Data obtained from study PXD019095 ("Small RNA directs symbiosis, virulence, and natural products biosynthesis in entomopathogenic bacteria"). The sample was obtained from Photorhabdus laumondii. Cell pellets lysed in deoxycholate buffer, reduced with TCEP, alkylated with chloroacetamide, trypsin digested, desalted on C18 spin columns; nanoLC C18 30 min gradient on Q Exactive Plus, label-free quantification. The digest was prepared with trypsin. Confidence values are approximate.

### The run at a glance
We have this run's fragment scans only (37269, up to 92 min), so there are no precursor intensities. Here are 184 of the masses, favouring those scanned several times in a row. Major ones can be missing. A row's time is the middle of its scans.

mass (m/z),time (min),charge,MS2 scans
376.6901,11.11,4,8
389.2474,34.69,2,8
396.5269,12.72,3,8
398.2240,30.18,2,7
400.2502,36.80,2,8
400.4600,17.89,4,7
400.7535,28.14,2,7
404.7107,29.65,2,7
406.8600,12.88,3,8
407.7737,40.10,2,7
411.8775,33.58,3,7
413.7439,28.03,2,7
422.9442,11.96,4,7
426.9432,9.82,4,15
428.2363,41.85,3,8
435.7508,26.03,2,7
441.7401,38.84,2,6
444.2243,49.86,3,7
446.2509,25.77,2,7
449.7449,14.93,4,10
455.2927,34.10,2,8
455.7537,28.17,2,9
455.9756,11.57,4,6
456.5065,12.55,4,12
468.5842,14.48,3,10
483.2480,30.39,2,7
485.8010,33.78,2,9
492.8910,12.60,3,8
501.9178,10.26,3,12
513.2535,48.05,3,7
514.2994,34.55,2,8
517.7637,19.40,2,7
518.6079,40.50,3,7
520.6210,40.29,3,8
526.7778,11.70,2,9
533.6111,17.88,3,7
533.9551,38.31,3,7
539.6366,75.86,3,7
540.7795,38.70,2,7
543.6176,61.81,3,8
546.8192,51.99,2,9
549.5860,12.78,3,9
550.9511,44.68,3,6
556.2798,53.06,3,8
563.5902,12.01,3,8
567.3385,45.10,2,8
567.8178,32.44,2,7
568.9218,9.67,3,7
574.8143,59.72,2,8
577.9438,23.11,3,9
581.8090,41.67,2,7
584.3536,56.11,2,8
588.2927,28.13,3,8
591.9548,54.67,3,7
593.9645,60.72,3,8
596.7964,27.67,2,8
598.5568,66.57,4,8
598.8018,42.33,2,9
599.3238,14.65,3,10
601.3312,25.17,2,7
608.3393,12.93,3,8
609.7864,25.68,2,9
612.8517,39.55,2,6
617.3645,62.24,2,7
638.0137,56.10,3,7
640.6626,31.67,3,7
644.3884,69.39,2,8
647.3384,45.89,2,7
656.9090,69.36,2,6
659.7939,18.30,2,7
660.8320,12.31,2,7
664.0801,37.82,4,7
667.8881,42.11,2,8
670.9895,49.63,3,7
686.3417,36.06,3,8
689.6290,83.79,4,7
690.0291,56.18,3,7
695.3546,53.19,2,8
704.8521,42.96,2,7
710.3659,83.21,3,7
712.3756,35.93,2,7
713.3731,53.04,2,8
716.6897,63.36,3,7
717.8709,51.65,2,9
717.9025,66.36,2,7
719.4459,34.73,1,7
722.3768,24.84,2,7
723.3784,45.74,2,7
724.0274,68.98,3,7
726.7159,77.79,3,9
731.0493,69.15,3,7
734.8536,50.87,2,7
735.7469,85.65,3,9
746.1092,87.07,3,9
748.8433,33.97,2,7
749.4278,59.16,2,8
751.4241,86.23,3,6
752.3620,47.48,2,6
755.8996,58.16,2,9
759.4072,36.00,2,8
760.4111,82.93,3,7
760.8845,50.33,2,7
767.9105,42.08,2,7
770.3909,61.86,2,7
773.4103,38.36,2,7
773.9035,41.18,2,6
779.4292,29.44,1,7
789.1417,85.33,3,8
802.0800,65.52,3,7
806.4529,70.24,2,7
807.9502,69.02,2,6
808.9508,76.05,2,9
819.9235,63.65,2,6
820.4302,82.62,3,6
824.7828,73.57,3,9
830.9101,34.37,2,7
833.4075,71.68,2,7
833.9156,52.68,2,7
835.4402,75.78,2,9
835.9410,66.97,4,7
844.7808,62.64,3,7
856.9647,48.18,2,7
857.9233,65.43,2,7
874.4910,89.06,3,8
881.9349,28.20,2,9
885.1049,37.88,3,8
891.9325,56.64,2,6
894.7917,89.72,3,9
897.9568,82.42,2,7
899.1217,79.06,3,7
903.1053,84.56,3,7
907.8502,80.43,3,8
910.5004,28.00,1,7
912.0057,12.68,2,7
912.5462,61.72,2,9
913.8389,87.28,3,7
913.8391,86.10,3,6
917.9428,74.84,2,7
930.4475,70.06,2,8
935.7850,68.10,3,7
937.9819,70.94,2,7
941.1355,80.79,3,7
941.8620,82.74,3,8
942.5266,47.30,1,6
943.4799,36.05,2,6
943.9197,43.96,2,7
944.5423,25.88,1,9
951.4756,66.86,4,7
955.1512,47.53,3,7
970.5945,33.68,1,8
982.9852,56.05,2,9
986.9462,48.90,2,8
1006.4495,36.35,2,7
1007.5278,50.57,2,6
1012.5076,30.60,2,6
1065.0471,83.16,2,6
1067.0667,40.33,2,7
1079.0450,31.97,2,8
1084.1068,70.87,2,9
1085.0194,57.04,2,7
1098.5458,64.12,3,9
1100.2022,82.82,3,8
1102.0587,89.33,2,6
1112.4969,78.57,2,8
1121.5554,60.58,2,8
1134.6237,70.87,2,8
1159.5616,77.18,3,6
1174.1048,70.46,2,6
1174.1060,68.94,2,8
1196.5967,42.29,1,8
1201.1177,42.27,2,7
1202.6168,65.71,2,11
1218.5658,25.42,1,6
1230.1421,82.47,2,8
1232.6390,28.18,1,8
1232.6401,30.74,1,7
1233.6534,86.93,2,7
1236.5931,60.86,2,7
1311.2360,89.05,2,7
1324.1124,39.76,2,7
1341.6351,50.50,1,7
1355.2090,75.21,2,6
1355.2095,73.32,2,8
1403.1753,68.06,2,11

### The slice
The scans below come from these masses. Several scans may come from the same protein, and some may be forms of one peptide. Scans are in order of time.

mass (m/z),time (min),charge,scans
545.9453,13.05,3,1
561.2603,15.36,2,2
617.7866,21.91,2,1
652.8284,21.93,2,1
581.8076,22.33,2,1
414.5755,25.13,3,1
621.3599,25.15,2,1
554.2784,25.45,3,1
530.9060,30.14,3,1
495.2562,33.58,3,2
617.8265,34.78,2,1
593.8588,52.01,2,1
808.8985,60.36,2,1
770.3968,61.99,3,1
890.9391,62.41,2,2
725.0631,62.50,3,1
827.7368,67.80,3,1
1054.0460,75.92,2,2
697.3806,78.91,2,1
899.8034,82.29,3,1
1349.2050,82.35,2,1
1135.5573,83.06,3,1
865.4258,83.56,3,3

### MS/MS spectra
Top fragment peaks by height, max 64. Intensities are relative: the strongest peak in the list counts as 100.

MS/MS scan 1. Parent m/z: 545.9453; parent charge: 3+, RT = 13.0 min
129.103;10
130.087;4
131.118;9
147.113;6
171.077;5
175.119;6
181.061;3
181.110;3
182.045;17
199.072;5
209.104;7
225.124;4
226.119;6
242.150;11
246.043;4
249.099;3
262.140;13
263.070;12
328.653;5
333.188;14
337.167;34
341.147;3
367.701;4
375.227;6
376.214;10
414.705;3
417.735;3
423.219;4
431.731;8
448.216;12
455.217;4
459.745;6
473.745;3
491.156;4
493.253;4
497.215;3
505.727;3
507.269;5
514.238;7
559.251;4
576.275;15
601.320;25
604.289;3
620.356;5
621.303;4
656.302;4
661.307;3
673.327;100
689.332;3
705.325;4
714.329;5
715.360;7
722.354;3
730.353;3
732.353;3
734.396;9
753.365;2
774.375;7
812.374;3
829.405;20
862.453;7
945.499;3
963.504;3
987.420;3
Suggested sequence: unidentified
Some peaks fit a peptide that may have been co-isolated: DM(+15.99)NNPEIDK/2 at m/z 546.24, with 147.113: y1 | 262.140: y2 | 263.070: b2 | 375.227: y3 | 491.156: b4 | 601.320: y5 | 715.360: y6 | 829.405: y7

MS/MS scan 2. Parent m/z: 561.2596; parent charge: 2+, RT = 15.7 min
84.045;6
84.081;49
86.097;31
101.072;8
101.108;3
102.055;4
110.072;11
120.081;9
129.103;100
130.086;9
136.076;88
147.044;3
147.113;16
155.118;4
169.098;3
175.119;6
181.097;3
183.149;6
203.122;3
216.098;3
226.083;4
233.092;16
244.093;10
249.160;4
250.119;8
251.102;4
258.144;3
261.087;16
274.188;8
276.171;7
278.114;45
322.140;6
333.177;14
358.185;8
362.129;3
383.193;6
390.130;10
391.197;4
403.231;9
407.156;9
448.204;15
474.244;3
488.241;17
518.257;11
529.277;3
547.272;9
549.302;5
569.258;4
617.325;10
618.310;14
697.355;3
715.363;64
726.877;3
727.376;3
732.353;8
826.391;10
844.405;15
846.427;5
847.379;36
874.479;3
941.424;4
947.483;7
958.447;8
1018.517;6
Suggested sequence: YNEPAVDGEK
Match probability: 99%
Not ruled out: none
Protein: TauD/TfdA family dioxygenase (GPY51_01460, A0A6L9JEC7)
Assignments: 84.045: imm E-H2O | 84.081: imm K-NH3 | 101.108: imm K | 102.055: imm E | 129.103: y1-H2O | 130.086: y1-NH3 | 136.076: imm Y | 147.113: y1 | 169.098: int. PA | 216.098: int. NE-CO | 226.083: int. NE-H2O | 244.093: int. NE | 250.119: a2 | 258.144: y2-H2O | 261.087: b2-NH3 | 278.114: b2 | 333.177: y3 | 358.185: y7²⁺ | 383.193: int. PAVD | 390.130: b3-NH3 | 407.156: b3 | 448.204: y4 | 547.272: y5 | 569.258: int. PAVDGE | 618.310: y6 | 697.355: y7-H2O | 715.363: y7 | 826.391: y8-H2O | 844.405: y8 | 941.424: y9-NH3 | 958.447: y9

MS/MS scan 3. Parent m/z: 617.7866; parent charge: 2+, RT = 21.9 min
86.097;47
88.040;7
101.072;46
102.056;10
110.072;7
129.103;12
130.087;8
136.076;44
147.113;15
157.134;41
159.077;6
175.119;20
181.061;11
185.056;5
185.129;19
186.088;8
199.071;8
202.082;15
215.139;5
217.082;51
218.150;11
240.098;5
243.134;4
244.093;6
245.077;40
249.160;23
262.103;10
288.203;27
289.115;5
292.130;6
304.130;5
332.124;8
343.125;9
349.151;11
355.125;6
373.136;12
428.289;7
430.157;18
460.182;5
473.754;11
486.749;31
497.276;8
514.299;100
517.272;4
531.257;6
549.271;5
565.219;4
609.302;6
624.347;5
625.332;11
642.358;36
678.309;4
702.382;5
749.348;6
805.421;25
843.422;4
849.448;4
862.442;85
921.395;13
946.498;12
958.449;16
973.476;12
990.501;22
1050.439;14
Suggested sequence: DEQGYQPELR
Match probability: 99%
Not ruled out: none
Protein: Flavodoxin (GPY51_12870, A0A6L9JNN6)
Assignments: 86.097: imm L/I | 88.040: a1 | 101.072: imm Q | 102.056: imm E | 136.076: imm Y | 175.119: y1 | 186.088: int. QG | 215.139: int. EL-CO | 217.082: a2 | 243.134: int. EL | 245.077: b2 | 288.203: y2 | 292.130: int. YQ | 349.151: int. QGY | 355.125: b3-H2O | 373.136: b3 | 430.157: b4 | 486.749: y8-H2O²⁺ | 497.276: y4-NH3 | 514.299: y4 | 624.347: y5-H2O | 625.332: y5-NH3 | 642.358: y5 | 805.421: y6 | 862.442: y7 | 973.476: y8-NH3 | 990.501: y8
Probably mixed in: SNSPFQQEVAK/2 at m/z 617.81, with 147.113: y1 | 202.082: b2 | 218.150: y2 | 289.115: b3 | 702.382: y6 | 849.448: y7 | 946.498: y8

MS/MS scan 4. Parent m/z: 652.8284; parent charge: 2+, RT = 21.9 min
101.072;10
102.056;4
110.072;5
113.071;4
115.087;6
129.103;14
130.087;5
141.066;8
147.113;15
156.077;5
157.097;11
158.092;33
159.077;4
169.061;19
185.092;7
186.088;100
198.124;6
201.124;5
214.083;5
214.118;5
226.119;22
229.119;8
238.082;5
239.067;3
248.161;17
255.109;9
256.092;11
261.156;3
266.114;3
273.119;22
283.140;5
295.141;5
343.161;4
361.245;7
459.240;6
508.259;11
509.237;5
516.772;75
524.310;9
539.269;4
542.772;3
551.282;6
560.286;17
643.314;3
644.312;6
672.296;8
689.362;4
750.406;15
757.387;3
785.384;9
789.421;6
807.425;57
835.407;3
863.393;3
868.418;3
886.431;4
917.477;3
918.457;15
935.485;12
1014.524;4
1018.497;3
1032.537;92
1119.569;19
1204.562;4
Suggested sequence: NASPQGPEYLTK
Match probability: 99%
Not ruled out: none
Protein: Leucyl aminopeptidase (GPY51_02070, A0A6L9JIU1)
Assignments: 101.072: imm Q | 102.056: imm E | 129.103: y1-H2O | 130.087: y1-NH3 | 141.066: int. AS-H2O | 147.113: y1 | 157.097: int. SP-CO | 158.092: a2 | 159.077: int. AS | 169.061: b2-NH3 | 185.092: int. SP | 186.088: b2 | 198.124: int. PQ-CO | 226.119: int. PQ | 248.161: y2 | 255.109: b3-H2O | 256.092: b3-NH3 | 273.119: b3 | 283.140: int. PQG | 361.245: y3 | 459.240: y8-H2O²⁺ | 508.259: y9-NH3²⁺ | 509.237: int. PQGPE | 516.772: y9²⁺ | 524.310: y4 | 551.282: y10-H2O²⁺ | 560.286: y10²⁺ | 644.312: parent-NH3²⁺ | 672.296: int. PQGPEY | 750.406: y6 | 789.421: y7-H2O | 807.425: y7 | 917.477: y8-H2O | 918.457: y8-NH3 | 935.485: y8 | 1014.524: y9-H2O | 1032.537: y9 | 1119.569: y10

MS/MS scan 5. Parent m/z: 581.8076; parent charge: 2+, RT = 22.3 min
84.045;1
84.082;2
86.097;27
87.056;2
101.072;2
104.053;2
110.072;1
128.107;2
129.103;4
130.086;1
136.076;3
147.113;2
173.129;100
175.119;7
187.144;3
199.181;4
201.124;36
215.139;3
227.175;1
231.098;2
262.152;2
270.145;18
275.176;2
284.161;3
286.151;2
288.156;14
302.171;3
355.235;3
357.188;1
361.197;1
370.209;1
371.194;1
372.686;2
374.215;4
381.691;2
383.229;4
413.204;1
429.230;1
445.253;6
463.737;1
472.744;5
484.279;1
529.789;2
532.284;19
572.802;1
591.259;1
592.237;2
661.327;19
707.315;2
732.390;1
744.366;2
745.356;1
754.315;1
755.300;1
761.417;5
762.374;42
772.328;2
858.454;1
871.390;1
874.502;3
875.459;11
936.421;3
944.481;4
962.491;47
Suggested sequence: SISLTESAAQR
Match probability: 99%
Not ruled out: none
Protein: Iron-binding protein IscA (iscA, Q7N226)
Assignments: 84.045: imm E-H2O | 86.097: imm L/I | 101.072: imm Q | 173.129: a2 | 175.119: y1 | 187.144: int. LT-CO | 201.124: b2 | 215.139: int. LT | 231.098: int. TE | 270.145: b3-H2O | 284.161: int. SLT-H2O | 286.151: y2-NH3 | 288.156: b3 | 302.171: int. SLT | 357.188: y3-NH3 | 372.686: y7-H2O²⁺ | 374.215: y3 | 381.691: y7²⁺ | 383.229: b4-H2O | 429.230: y8-H2O²⁺ | 445.253: y4 | 472.744: y9-H2O²⁺ | 484.279: b5-H2O | 532.284: y5 | 572.802: parent-H2O²⁺ | 661.327: y6 | 744.366: y7-H2O | 762.374: y7 | 875.459: y8 | 944.481: y9-H2O | 962.491: y9

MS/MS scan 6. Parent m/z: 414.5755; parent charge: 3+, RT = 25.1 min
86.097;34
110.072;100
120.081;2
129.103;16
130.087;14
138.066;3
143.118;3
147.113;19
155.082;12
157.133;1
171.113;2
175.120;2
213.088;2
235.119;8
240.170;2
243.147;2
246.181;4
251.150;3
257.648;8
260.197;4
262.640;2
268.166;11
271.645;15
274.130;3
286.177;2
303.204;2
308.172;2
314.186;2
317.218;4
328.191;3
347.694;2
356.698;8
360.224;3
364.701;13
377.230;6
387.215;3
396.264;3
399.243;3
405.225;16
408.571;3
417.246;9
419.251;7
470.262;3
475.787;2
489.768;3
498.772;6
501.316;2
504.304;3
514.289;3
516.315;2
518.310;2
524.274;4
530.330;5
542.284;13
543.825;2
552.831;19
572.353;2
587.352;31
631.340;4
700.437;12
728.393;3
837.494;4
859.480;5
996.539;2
Suggested sequence: HPGLHLGLGGGVK
Match probability: 99%
Not ruled out: none
Protein: Leucyl aminopeptidase (GPY51_02070, A0A6L9JIU1)
Assignments: 86.097: imm L/I | 110.072: imm H | 129.103: y1-H2O | 130.087: y1-NH3 | 143.118: int. GL-CO | 147.113: y1 | 155.082: int. PG | 171.113: int. GL | 235.119: b2 | 246.181: y2 | 251.150: int. LH | 262.640: b5-H2O²⁺ | 268.166: int. PGL | 271.645: b5²⁺ | 274.130: b3-H2O | 286.177: y3-NH3 | 303.204: y3 | 308.172: int. GLH | 328.191: b6²⁺ | 347.694: b7-H2O²⁺ | 356.698: b7²⁺ | 360.224: y4 | 377.230: a4 | 387.215: b4-H2O | 405.225: b4 | 408.571: parent-H2O³⁺ | 417.246: y5 | 419.251: y9²⁺ | 470.262: b10²⁺ | 489.768: b11-H2O²⁺ | 498.772: b11²⁺ | 504.304: y11²⁺ | 514.289: a5 | 518.310: int. PGLHL | 524.274: b5-H2O | 530.330: y6 | 542.284: b5 | 552.831: y12²⁺ | 587.352: y7 | 700.437: y8 | 837.494: y9 | 996.539: b11

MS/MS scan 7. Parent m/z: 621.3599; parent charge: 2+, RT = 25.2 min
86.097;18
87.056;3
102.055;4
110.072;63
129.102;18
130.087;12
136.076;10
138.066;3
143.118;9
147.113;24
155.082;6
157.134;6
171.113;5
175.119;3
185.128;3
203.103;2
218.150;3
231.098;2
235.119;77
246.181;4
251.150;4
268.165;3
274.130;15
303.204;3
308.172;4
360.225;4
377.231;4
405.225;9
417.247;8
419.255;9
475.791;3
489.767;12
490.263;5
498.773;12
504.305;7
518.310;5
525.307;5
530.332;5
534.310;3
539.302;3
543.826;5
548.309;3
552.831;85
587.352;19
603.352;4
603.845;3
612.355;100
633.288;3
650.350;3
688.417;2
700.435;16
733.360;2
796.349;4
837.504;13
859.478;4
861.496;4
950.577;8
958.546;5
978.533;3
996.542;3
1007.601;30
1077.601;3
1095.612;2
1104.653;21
Same neutral mass as scan 6, at another charge and at about the same time. The peaks in common include scan 6's y5, y6, y7, y8, y9, y9²⁺, y11²⁺ and y12²⁺.
Suggested sequence: HPGLHLGLGGGVK
Match probability: 99%
Not ruled out: none
Protein: Leucyl aminopeptidase (GPY51_02070, A0A6L9JIU1)
Assignments: 86.097: imm L/I | 110.072: imm H | 129.102: y1-H2O | 130.087: y1-NH3 | 143.118: int. GL-CO | 147.113: y1 | 155.082: int. PG | 171.113: int. GL | 235.119: b2 | 246.181: y2 | 251.150: int. LH | 268.165: int. PGL | 274.130: b3-H2O | 303.204: y3 | 308.172: int. GLH | 360.225: y4 | 377.231: a4 | 405.225: b4 | 417.247: y5 | 419.255: y9²⁺ | 475.791: y10²⁺ | 489.767: b11-H2O²⁺ | 490.263: b11-H2O²⁺ M+1 | 498.773: b11²⁺ | 504.305: y11²⁺ | 518.310: int. PGLHL | 530.332: y6 | 539.302: b12-H2O²⁺ | 548.309: b12²⁺ | 552.831: y12²⁺ | 587.352: y7 | 612.355: parent-H2O²⁺ | 700.435: y8 | 837.504: y9 | 950.577: y10 | 978.533: b11-H2O | 996.542: b11 | 1007.601: y11 | 1077.601: b12-H2O | 1095.612: b12 | 1104.653: y12

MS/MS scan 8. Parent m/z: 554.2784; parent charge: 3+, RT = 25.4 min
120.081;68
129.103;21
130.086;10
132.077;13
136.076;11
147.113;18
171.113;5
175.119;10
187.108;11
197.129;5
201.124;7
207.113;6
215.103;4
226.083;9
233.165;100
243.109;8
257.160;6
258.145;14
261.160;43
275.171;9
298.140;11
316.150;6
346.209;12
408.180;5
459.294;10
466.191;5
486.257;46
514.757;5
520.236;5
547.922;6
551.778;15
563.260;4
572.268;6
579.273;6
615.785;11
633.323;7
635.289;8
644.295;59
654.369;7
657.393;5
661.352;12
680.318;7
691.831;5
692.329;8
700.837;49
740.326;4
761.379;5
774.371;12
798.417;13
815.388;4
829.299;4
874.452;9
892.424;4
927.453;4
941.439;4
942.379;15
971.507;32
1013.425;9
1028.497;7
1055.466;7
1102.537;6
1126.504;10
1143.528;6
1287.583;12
Suggested sequence: IFIGSDTEHSDIAQK
Match probability: 99%
Not ruled out: none
Protein: Leucyl aminopeptidase (GPY51_02070, A0A6L9JIU1)
Assignments: 120.081: imm F | 129.103: y1-H2O | 130.086: y1-NH3 | 147.113: y1 | 171.113: int. IG | 233.165: a2 | 257.160: y2-H2O | 258.145: y2-NH3 | 261.160: b2 | 275.171: y2 | 298.140: int. SDI-H2O | 316.150: int. SDI | 346.209: y3 | 459.294: y4 | 514.757: y9²⁺ | 563.260: y10-H2O²⁺ | 572.268: y10²⁺ | 615.785: y11²⁺ | 633.323: b6 | 635.289: y12-H2O²⁺ | 644.295: y12²⁺ | 661.352: y6 | 691.831: y13-H2O²⁺ | 692.329: y13-NH3²⁺ | 700.837: y13²⁺ | 774.371: y14²⁺ | 798.417: y7 | 927.453: y8 | 1028.497: y9 | 1126.504: y10-NH3 | 1143.528: y10 | 1287.583: y12
Probably mixed in: NQDTVMPGYTHLQR/3 at m/z 553.94, with 175.119: y1 | 243.109: b2 | 654.369: y5 | 874.452: y7 | 971.507: y8 | 1102.537: y9

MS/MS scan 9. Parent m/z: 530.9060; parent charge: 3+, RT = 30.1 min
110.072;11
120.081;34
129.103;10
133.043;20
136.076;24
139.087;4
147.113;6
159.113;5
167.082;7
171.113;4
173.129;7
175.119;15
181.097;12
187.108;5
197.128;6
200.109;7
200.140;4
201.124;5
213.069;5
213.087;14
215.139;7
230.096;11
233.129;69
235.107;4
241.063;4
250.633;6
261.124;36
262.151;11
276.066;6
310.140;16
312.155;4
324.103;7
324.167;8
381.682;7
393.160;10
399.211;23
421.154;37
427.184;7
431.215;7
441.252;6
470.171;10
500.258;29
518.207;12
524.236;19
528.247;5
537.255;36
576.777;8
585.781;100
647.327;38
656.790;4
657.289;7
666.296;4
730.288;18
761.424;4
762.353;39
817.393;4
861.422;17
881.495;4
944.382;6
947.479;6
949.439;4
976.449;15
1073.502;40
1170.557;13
Suggested sequence: not identified

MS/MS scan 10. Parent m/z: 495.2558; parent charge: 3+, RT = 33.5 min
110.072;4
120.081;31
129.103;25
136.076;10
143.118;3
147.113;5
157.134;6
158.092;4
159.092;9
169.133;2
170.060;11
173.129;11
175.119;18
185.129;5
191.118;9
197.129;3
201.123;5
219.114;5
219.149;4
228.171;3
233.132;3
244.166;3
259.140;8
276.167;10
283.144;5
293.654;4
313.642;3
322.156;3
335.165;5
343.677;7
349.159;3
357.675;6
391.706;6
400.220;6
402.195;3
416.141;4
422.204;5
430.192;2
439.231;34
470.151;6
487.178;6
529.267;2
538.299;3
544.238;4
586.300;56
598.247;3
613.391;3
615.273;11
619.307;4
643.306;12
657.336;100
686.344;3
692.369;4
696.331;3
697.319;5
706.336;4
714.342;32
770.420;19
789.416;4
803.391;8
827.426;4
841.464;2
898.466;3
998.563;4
Suggested sequence: not identified

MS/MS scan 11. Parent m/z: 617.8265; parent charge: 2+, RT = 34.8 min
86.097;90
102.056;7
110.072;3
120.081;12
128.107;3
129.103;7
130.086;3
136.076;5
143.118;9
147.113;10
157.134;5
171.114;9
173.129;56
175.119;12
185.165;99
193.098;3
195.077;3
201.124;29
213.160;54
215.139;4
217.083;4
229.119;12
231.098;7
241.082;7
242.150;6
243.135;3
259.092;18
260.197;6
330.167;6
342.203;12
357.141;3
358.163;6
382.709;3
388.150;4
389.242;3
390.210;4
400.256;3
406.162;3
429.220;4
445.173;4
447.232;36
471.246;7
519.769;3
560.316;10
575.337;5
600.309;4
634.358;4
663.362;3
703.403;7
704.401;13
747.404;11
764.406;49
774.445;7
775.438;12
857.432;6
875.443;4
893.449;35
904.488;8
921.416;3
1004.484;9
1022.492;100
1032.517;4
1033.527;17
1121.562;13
Suggested sequence: IVEEFGIGTNR
Match probability: 99%
Not ruled out: none
Protein: Leucyl aminopeptidase (GPY51_02070, A0A6L9JIU1)
Assignments: 86.097: imm L/I | 102.056: imm E | 120.081: imm F | 143.118: int. GI-CO | 171.114: int. GI | 175.119: y1 | 185.165: a2 | 213.160: b2 | 229.119: int. VE | 231.098: int. EE-CO | 241.082: int. EE-H2O | 259.092: int. EE | 342.203: b3 | 358.163: int. VEE | 382.709: y7²⁺ | 388.150: int. EEF-H2O | 390.210: y3 | 406.162: int. EEF | 429.220: y4-H2O | 447.232: y4 | 471.246: b4 | 560.316: y5 | 600.309: b5-H2O | 764.406: y7 | 875.443: y8-H2O | 893.449: y8 | 1004.484: y9-H2O | 1022.492: y9 | 1121.562: y10
Probably mixed in: SLEEAGASVEIK/2 at m/z 616.82, with 147.113: y1 | 201.124: b2 | 260.197: y2 | 330.167: b3 | 389.242: y3 | 575.337: y5 | 703.403: y7 | 774.445: y8 | 1032.517: y10

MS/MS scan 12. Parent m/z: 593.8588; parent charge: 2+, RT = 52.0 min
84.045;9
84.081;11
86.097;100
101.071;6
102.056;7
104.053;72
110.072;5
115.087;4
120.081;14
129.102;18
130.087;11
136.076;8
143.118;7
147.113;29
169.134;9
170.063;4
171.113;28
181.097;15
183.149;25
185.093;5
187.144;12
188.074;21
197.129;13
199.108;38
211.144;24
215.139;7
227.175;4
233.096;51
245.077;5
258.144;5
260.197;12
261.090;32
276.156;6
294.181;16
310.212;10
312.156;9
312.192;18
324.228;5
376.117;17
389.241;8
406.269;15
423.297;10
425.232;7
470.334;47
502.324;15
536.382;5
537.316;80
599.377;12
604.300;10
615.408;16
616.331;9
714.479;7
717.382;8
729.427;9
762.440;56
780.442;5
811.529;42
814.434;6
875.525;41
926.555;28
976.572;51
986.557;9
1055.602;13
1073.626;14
Suggested sequence: IPTIYEPLIK
Match probability: 99%
Not ruled out: none
Protein: Lipase family protein (GPY51_00785, A0A6L9JHK6)
Assignments: 84.045: imm E-H2O | 84.081: imm K-NH3 | 86.097: imm L/I | 102.056: imm E | 129.102: y1-H2O | 130.087: y1-NH3 | 136.076: imm Y | 147.113: y1 | 171.113: int. PT-CO | 181.097: int. PT-H2O | 183.149: a2 | 187.144: int. TI-CO | 197.129: int. TI-H2O | 199.108: int. PT | 211.144: b2 | 215.139: int. TI | 227.175: int. LI | 260.197: y2 | 294.181: b3-H2O | 312.192: b3 | 324.228: int. PLI | 470.334: y4 | 537.316: y9²⁺ | 599.377: y5 | 604.300: int. PTIYE | 717.382: b6 | 762.440: y6 | 814.434: b7 | 875.525: y7 | 976.572: y8 | 1073.626: y9
Probably mixed in: MEDPVILLEK/2 at m/z 593.82, with 261.090: b2 | 276.156: y2 | 376.117: b3 | 389.241: y3 | 502.324: y4 | 615.408: y5 | 714.479: y6 | 811.529: y7 | 926.555: y8 | 1055.602: y9

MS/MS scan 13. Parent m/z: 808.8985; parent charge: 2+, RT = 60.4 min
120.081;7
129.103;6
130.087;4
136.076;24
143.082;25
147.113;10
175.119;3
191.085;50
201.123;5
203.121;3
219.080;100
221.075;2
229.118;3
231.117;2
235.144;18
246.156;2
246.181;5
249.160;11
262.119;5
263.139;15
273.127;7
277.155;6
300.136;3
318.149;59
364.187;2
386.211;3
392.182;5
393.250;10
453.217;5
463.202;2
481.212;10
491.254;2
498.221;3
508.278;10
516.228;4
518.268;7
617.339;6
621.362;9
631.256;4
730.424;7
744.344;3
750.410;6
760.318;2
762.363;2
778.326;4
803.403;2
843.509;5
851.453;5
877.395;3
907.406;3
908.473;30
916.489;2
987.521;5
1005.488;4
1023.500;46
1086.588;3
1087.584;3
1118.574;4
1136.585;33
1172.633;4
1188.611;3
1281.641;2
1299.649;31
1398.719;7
Suggested sequence: SMVYLDGTELDFVK
Match probability: 99%
Not ruled out: none
Protein: Iron-binding protein IscA (iscA, Q7N226)
Assignments: 120.081: imm F | 129.103: y1-H2O | 130.087: y1-NH3 | 136.076: imm Y | 147.113: y1 | 191.085: a2 | 201.123: int. LD-CO | 203.121: int. MV-CO | 219.080: b2 | 229.118: int. LD | 231.117: int. MV | 235.144: int. VY-CO | 246.181: y2 | 249.160: int. YL-CO | 263.139: int. VY | 277.155: int. YL | 300.136: b3-H2O | 318.149: b3 | 392.182: int. YLD | 393.250: y3 | 453.217: a4 | 463.202: b4-H2O | 481.212: b4 | 491.254: y4-NH3 | 508.278: y4 | 621.362: y5 | 750.410: y6 | 851.453: y7 | 908.473: y8 | 1005.488: y9-H2O | 1023.500: y9 | 1118.574: y10-H2O | 1136.585: y10 | 1281.641: y11-H2O | 1299.649: y11 | 1398.719: y12

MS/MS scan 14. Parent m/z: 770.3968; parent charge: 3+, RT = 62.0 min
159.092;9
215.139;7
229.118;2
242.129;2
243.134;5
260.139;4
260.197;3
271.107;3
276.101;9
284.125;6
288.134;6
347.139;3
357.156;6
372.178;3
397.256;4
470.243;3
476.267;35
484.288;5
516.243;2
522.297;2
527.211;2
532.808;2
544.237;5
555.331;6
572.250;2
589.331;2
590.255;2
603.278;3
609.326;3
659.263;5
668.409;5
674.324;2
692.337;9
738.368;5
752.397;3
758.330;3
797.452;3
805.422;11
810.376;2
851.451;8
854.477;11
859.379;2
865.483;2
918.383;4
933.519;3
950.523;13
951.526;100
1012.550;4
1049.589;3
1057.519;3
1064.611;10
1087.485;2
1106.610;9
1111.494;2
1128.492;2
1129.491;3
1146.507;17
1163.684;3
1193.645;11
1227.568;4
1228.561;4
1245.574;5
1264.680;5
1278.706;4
Suggested sequence: WTSIDGSGNLDVIPGEIASHIK
Match probability: 99%
Not ruled out: none
Protein: Leucyl aminopeptidase (GPY51_02070, A0A6L9JIU1)
Assignments: 159.092: imm W | 215.139: int. EI-CO | 229.118: int. ID | 243.134: int. EI | 260.139: a2 | 260.197: y2 | 284.125: int. PGE | 288.134: b2 | 357.156: b3-H2O | 397.256: y3 | 470.243: b4-H2O | 476.267: y9²⁺ | 484.288: y4 | 532.808: y10²⁺ | 555.331: y5 | 603.278: b5 | 668.409: y6 | 797.452: y7 | 854.477: y8 | 933.519: y9-H2O | 951.526: y9 | 1064.611: y10 | 1128.492: b11-H2O | 1129.491: b11-H2O M+1 | 1146.507: b11 | 1163.684: y11 | 1227.568: b12-H2O | 1228.561: b12-H2O M+1 | 1245.574: b12 | 1278.706: y12
Probably mixed in: SGMASGVVIESFLDK/2 at m/z 770.39, with 276.101: b3 | 347.139: b4 | 522.297: y4 | 590.255: b7 | 609.326: y5 | 738.368: y6 | 851.451: y7 | 950.523: y8 | 1049.589: y9 | 1106.610: y10 | 1193.645: y11 | 1264.680: y12

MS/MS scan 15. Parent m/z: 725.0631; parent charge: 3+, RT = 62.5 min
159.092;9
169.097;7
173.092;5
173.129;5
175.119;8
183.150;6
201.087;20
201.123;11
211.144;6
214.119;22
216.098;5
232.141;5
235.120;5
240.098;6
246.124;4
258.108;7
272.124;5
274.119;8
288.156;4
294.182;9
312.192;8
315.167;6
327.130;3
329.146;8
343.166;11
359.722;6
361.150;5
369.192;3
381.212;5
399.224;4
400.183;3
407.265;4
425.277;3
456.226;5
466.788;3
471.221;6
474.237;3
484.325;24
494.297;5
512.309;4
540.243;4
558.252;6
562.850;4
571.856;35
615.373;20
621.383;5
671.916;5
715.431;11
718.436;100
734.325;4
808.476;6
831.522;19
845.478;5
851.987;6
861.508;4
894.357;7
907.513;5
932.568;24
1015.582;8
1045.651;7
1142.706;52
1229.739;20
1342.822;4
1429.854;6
Suggested sequence: AAAEQSWSLSPLTLPHPLVR
Match probability: 99%
Not ruled out: none
Protein: Ribosomal RNA large subunit methyltransferase H (rlmH, Q7N760)
Assignments: 159.092: imm W | 173.092: int. AE-CO | 173.129: int. SL-CO | 175.119: y1 | 183.150: int. PL-CO | 201.087: int. AE | 201.123: int. SL | 211.144: int. PL | 214.119: b3 | 216.098: int. QS | 235.120: int. PH | 240.098: int. EQ-H2O | 246.124: int. SW-CO | 258.108: int. EQ | 272.124: int. AAE | 274.119: int. SW | 288.156: int. SLS | 294.182: int. PLT-H2O | 312.192: int. PLT | 315.167: a4 | 329.146: int. AEQ | 343.166: b4 | 359.722: y6²⁺ | 361.150: int. SWS | 399.224: int. SPLT | 400.183: int. AAEQ | 425.277: int. PLTL | 466.788: y8²⁺ | 471.221: b5 | 474.237: int. SWSL | 484.325: y4 | 540.243: b6-H2O | 558.252: b6 | 562.850: y10-H2O²⁺ | 571.856: y10²⁺ | 615.373: y11²⁺ | 621.383: y5 | 671.916: y12²⁺ | 715.431: y13²⁺ | 718.436: y6 | 808.476: y14²⁺ | 831.522: y7 | 851.987: y15²⁺ | 932.568: y8 | 1045.651: y9 | 1142.706: y10 | 1229.739: y11 | 1342.822: y12 | 1429.854: y13

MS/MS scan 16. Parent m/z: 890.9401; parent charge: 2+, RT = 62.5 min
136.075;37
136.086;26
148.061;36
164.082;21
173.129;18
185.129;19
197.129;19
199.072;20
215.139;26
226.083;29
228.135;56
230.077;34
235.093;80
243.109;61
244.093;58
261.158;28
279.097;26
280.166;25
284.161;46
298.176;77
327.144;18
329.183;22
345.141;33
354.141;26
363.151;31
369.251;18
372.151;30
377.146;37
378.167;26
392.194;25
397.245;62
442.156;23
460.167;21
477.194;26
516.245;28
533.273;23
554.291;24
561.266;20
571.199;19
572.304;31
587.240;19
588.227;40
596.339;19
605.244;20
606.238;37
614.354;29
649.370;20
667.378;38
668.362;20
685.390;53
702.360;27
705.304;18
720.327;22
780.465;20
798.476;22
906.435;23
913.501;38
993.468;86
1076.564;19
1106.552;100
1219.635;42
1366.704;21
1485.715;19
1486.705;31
Suggested sequence: no confident match
Some peaks fit a peptide that may have been co-isolated: ITTVQAAIDYVQNQSE/2 at m/z 890.44, with 148.061: y1 | 215.139: b2 | 235.093: y2 | 363.151: y3 | 477.194: y4 | 605.244: y5 | 614.354: b6 | 685.390: b7 | 798.476: b8 | 913.501: b9 | 1076.564: b10

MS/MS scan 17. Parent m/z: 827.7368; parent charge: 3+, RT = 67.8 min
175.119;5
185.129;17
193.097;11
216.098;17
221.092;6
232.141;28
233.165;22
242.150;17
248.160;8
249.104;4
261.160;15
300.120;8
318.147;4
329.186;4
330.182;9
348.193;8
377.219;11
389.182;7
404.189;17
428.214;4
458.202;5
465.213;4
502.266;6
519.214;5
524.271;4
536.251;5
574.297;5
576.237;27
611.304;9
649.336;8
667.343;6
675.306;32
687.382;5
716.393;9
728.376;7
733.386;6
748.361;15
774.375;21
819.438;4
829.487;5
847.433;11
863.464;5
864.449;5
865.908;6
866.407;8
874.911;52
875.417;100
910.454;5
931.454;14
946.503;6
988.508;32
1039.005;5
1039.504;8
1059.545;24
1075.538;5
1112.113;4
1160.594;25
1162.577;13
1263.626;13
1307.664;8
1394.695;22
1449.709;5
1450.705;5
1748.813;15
Suggested sequence: ALGYSQLPSDWTSEVVHSFETK
Match probability: 99%
Not ruled out: none
Protein: Lipoprotein (GPY51_07520, A0A6L9JQI2)
Assignments: 185.129: b2 | 242.150: b3 | 248.160: y2 | 300.120: int. PSD | 329.186: int. SQL | 524.271: y4 | 611.304: y5 | 733.386: b7 | 748.361: y6 | 847.433: y7 | 865.908: y15-H2O²⁺ | 866.407: y15-NH3²⁺ | 874.911: y15²⁺ | 875.417: y15²⁺ M+1 | 931.454: y16²⁺ | 946.503: y8 | 1039.005: y18²⁺ | 1039.504: y18²⁺ M+1 | 1075.538: y9 | 1162.577: y10 | 1263.626: y11 | 1449.709: y12 | 1450.705: y12 M+1 | 1748.813: y15

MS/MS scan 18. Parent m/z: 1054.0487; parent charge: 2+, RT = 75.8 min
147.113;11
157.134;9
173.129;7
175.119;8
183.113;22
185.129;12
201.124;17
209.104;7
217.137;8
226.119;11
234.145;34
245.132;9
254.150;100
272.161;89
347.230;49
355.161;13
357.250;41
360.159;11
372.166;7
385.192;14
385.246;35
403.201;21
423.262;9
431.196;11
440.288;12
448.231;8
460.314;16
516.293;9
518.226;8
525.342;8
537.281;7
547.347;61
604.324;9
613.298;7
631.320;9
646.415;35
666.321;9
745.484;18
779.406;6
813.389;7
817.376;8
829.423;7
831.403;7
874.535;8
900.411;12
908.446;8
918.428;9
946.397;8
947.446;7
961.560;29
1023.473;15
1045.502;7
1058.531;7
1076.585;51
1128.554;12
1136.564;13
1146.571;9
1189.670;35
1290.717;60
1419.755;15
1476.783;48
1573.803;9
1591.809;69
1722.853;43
Suggested sequence: LSALMDGETLDSEVVSILSK
Match probability: 99%
Not ruled out: none
Protein: Anti-sigma-E factor RseA (rseA, A0A6L9JMJ3)
Assignments: 147.113: y1 | 157.134: int. AL-CO | 173.129: a2 | 183.113: b2-H2O | 185.129: int. AL | 201.124: b2 | 217.137: int. LM-CO | 234.145: y2 | 245.132: int. LM | 254.150: b3-H2O | 272.161: b3 | 347.230: y3 | 357.250: a4 | 360.159: int. LMD | 385.246: b4 | 403.201: int. SALM | 431.196: int. ALMD | 460.314: y4 | 547.347: y5 | 613.298: b6-H2O | 631.320: b6 | 646.415: y6 | 745.484: y7 | 817.376: b8 | 900.411: b9-H2O | 918.428: b9 | 961.560: y9 | 1076.585: y10 | 1189.670: y11 | 1290.717: y12 | 1419.755: y13 | 1476.783: y14 | 1573.803: y15-H2O | 1591.809: y15 | 1722.853: y16

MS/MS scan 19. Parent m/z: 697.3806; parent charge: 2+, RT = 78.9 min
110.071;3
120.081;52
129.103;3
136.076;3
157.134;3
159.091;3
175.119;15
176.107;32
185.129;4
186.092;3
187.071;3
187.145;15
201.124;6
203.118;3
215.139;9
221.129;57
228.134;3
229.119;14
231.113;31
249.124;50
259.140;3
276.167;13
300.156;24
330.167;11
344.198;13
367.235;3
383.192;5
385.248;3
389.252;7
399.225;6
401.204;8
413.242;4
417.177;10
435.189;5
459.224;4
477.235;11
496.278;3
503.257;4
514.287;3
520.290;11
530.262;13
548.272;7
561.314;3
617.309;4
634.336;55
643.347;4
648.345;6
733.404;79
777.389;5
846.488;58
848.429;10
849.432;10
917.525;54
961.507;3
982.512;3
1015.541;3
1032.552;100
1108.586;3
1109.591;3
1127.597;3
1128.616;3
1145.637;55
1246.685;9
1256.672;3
Suggested sequence: FTIDALVNMLTR
Match probability: 99%
Not ruled out: none
Protein: XRE family transcriptional regulator (GPY51_06930, A0A6L9JIC9)
Assignments: 120.081: imm F | 157.134: int. AL-CO | 175.119: y1 | 185.129: int. AL | 187.071: int. DA | 187.145: int. TI-CO | 201.124: int. ID-CO | 215.139: int. TI | 221.129: a2 | 229.119: int. ID | 231.113: b2-H2O | 249.124: b2 | 259.140: y2-NH3 | 276.167: y2 | 300.156: int. IDA | 330.167: int. TID | 344.198: b3-H2O | 389.252: y3 | 399.225: int. DALV | 401.204: int. TIDA | 413.242: int. IDAL | 459.224: b4-H2O | 477.235: b4 | 520.290: y4 | 530.262: b5-H2O | 548.272: b5 | 617.309: y5-NH3 | 634.336: y5 | 643.347: b6-H2O | 733.404: y6 | 846.488: y7 | 917.525: y8 | 1032.552: y9 | 1128.616: y10-NH3 | 1145.637: y10 | 1246.685: y11
Probably mixed in: NFTLHLIESAIAESWVTR/3 at m/z 696.37, with 561.314: y4 | 648.345: y5 | 777.389: y6 | 848.429: y7 | 961.507: y8

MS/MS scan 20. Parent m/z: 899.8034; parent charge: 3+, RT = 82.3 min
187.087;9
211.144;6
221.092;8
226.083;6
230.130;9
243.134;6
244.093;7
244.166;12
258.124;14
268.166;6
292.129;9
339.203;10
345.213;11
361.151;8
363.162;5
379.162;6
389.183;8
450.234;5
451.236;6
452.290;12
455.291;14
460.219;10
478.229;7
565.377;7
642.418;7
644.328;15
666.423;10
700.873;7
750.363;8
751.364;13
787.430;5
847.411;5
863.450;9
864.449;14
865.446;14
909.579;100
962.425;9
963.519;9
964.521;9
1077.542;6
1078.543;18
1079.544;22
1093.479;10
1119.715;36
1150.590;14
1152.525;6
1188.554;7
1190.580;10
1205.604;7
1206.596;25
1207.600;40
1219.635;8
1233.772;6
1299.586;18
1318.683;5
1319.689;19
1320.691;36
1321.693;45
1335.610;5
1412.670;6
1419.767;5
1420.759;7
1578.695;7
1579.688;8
Suggested sequence: AWSGFGGALDMLEENPLPAVAIITPK
Match probability: 90%
Not ruled out: none
Protein: Cell division protein FtsX (ftsX, A0A6L9JT78)
Assignments: 230.130: a2 | 244.166: y2 | 258.124: b2 | 268.166: int. PAV | 292.129: int. SGF | 339.203: int. PAVA | 345.213: y3 | 452.290: int. PAVAI | 455.291: y9²⁺ | 565.377: int. PAVAII | 642.418: y6 | 847.411: b9 | 909.579: y9 | 1093.479: b11 | 1119.715: y11 | 1188.554: b12-H2O | 1233.772: y12 | 1335.610: b13 | 1578.695: b15 | 1579.688: b15 M+1

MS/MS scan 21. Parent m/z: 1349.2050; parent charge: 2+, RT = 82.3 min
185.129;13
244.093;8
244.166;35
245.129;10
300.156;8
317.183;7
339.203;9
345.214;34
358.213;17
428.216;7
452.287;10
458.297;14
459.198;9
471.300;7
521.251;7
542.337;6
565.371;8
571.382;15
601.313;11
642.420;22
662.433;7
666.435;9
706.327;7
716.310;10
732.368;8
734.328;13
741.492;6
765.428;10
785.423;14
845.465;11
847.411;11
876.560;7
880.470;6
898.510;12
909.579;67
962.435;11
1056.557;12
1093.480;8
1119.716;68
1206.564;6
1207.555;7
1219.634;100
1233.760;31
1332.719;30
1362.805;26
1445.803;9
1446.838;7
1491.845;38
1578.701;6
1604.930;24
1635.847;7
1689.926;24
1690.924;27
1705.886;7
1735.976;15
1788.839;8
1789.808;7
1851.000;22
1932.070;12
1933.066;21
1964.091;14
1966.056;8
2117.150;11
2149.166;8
Same neutral mass as scan 20, in a different charge state and at about the same time. The peaks in common include that scan's b11, b15, y2, y3, y6, y9, y11 and y12.
Suggested sequence: AWSGFGGALDMLEENPLPAVAIITPK
Match probability: 99%
Not ruled out: none
Protein: Cell division protein FtsX (ftsX, A0A6L9JT78)
Assignments: 185.129: int. AL | 244.093: int. EN | 244.166: y2 | 245.129: int. ML | 300.156: int. ALD | 339.203: int. PAVA | 345.214: y3 | 452.287: int. PAVAI | 458.297: y4 | 565.371: int. PAVAII | 571.382: y5 | 642.420: y6 | 706.327: a8 | 716.310: b8-H2O | 734.328: b8 | 741.492: y7 | 847.411: b9 | 909.579: y9 | 962.435: b10 | 1093.480: b11 | 1119.716: y11 | 1206.564: b12 | 1207.555: b12 M+1 | 1233.760: y12 | 1362.805: y13 | 1491.845: y14 | 1578.701: b15 | 1604.930: y15 | 1735.976: y16 | 1788.839: b17 | 1851.000: y17 | 1964.091: y18 | 2149.166: y21

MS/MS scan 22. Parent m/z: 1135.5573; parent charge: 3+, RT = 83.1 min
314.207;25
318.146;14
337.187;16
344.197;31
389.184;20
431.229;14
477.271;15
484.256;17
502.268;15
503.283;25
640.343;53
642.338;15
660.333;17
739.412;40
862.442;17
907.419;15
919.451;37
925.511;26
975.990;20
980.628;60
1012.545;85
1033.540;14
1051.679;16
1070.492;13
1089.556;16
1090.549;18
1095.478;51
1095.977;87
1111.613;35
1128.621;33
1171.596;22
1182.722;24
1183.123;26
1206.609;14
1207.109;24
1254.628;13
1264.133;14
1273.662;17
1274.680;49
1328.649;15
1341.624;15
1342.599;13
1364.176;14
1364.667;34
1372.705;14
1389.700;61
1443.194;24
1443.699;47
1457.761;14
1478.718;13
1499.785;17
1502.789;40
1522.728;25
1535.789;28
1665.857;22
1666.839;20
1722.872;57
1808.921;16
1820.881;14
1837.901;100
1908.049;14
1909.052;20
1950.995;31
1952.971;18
Suggested sequence: unknown

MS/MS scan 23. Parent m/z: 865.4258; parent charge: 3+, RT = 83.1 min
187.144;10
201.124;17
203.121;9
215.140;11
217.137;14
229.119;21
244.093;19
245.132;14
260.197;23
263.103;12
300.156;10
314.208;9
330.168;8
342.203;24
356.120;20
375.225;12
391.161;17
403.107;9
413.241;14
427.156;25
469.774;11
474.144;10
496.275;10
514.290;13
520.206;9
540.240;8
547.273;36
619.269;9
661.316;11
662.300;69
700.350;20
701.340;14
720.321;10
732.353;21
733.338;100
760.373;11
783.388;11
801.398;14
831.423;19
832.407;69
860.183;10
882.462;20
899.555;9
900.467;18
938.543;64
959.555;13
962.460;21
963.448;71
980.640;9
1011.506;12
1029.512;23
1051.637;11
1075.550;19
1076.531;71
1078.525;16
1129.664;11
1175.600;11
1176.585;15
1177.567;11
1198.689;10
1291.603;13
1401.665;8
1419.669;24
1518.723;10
Suggested sequence: none found

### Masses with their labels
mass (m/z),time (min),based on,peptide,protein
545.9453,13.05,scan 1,unlabelled,-
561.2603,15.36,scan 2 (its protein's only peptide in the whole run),YNEPAVDGEK,TauD/TfdA family dioxygenase (A0A6L9JEC7) (rests on one peptide)
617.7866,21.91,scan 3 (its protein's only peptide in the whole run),DEQGYQPELR,Flavodoxin (A0A6L9JNN6) (rests on one peptide)
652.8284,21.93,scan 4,NASPQGPEYLTK,Leucyl aminopeptidase (A0A6L9JIU1)
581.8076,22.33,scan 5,SISLTESAAQR,iscA
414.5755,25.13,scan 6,HPGLHLGLGGGVK,Leucyl aminopeptidase (A0A6L9JIU1)
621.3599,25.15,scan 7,HPGLHLGLGGGVK,Leucyl aminopeptidase (A0A6L9JIU1)
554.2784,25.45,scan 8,IFIGSDTEHSDIAQK,Leucyl aminopeptidase (A0A6L9JIU1)
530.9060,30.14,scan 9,unlabelled,-
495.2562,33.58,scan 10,unlabelled,-
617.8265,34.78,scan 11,IVEEFGIGTNR,Leucyl aminopeptidase (A0A6L9JIU1)
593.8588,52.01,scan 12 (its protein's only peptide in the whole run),IPTIYEPLIK,Lipase family protein (A0A6L9JHK6) (rests on one peptide)
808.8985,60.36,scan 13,SMVYLDGTELDFVK,iscA
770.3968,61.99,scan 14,WTSIDGSGNLDVIPGEIASHIK,Leucyl aminopeptidase (A0A6L9JIU1)
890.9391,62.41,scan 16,unlabelled,-
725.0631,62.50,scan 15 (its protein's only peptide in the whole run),AAAEQSWSLSPLTLPHPLVR,rlmH (rests on one peptide)
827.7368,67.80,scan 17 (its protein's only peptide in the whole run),ALGYSQLPSDWTSEVVHSFETK,Lipoprotein (A0A6L9JQI2) (rests on one peptide)
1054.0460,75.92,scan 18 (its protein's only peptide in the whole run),LSALMDGETLDSEVVSILSK,rseA (rests on one peptide)
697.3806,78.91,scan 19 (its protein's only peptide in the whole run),FTIDALVNMLTR,XRE family transcriptional regulator (A0A6L9JIC9) (rests on one peptide)
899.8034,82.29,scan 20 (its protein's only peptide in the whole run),AWSGFGGALDMLEENPLPAVAIITPK,ftsX (rests on one peptide)
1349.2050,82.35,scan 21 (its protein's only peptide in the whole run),AWSGFGGALDMLEENPLPAVAIITPK,ftsX (rests on one peptide)
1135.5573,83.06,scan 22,unlabelled,-
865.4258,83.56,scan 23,unlabelled,-

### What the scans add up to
- Scans 4, 6, 7, 8, 11 and 14: 5 peptides of Leucyl aminopeptidase (GPY51_02070, A0A6L9JIU1). These scans cover residues 30-44, 90-101, 171-192, 256-266 and 282-294 of its 325 residues.
- Scans 5 and 13: 2 peptides of Iron-binding protein IscA (iscA, Q7N226). These scans cover residues 2-12 and 68-81 of its 107 residues.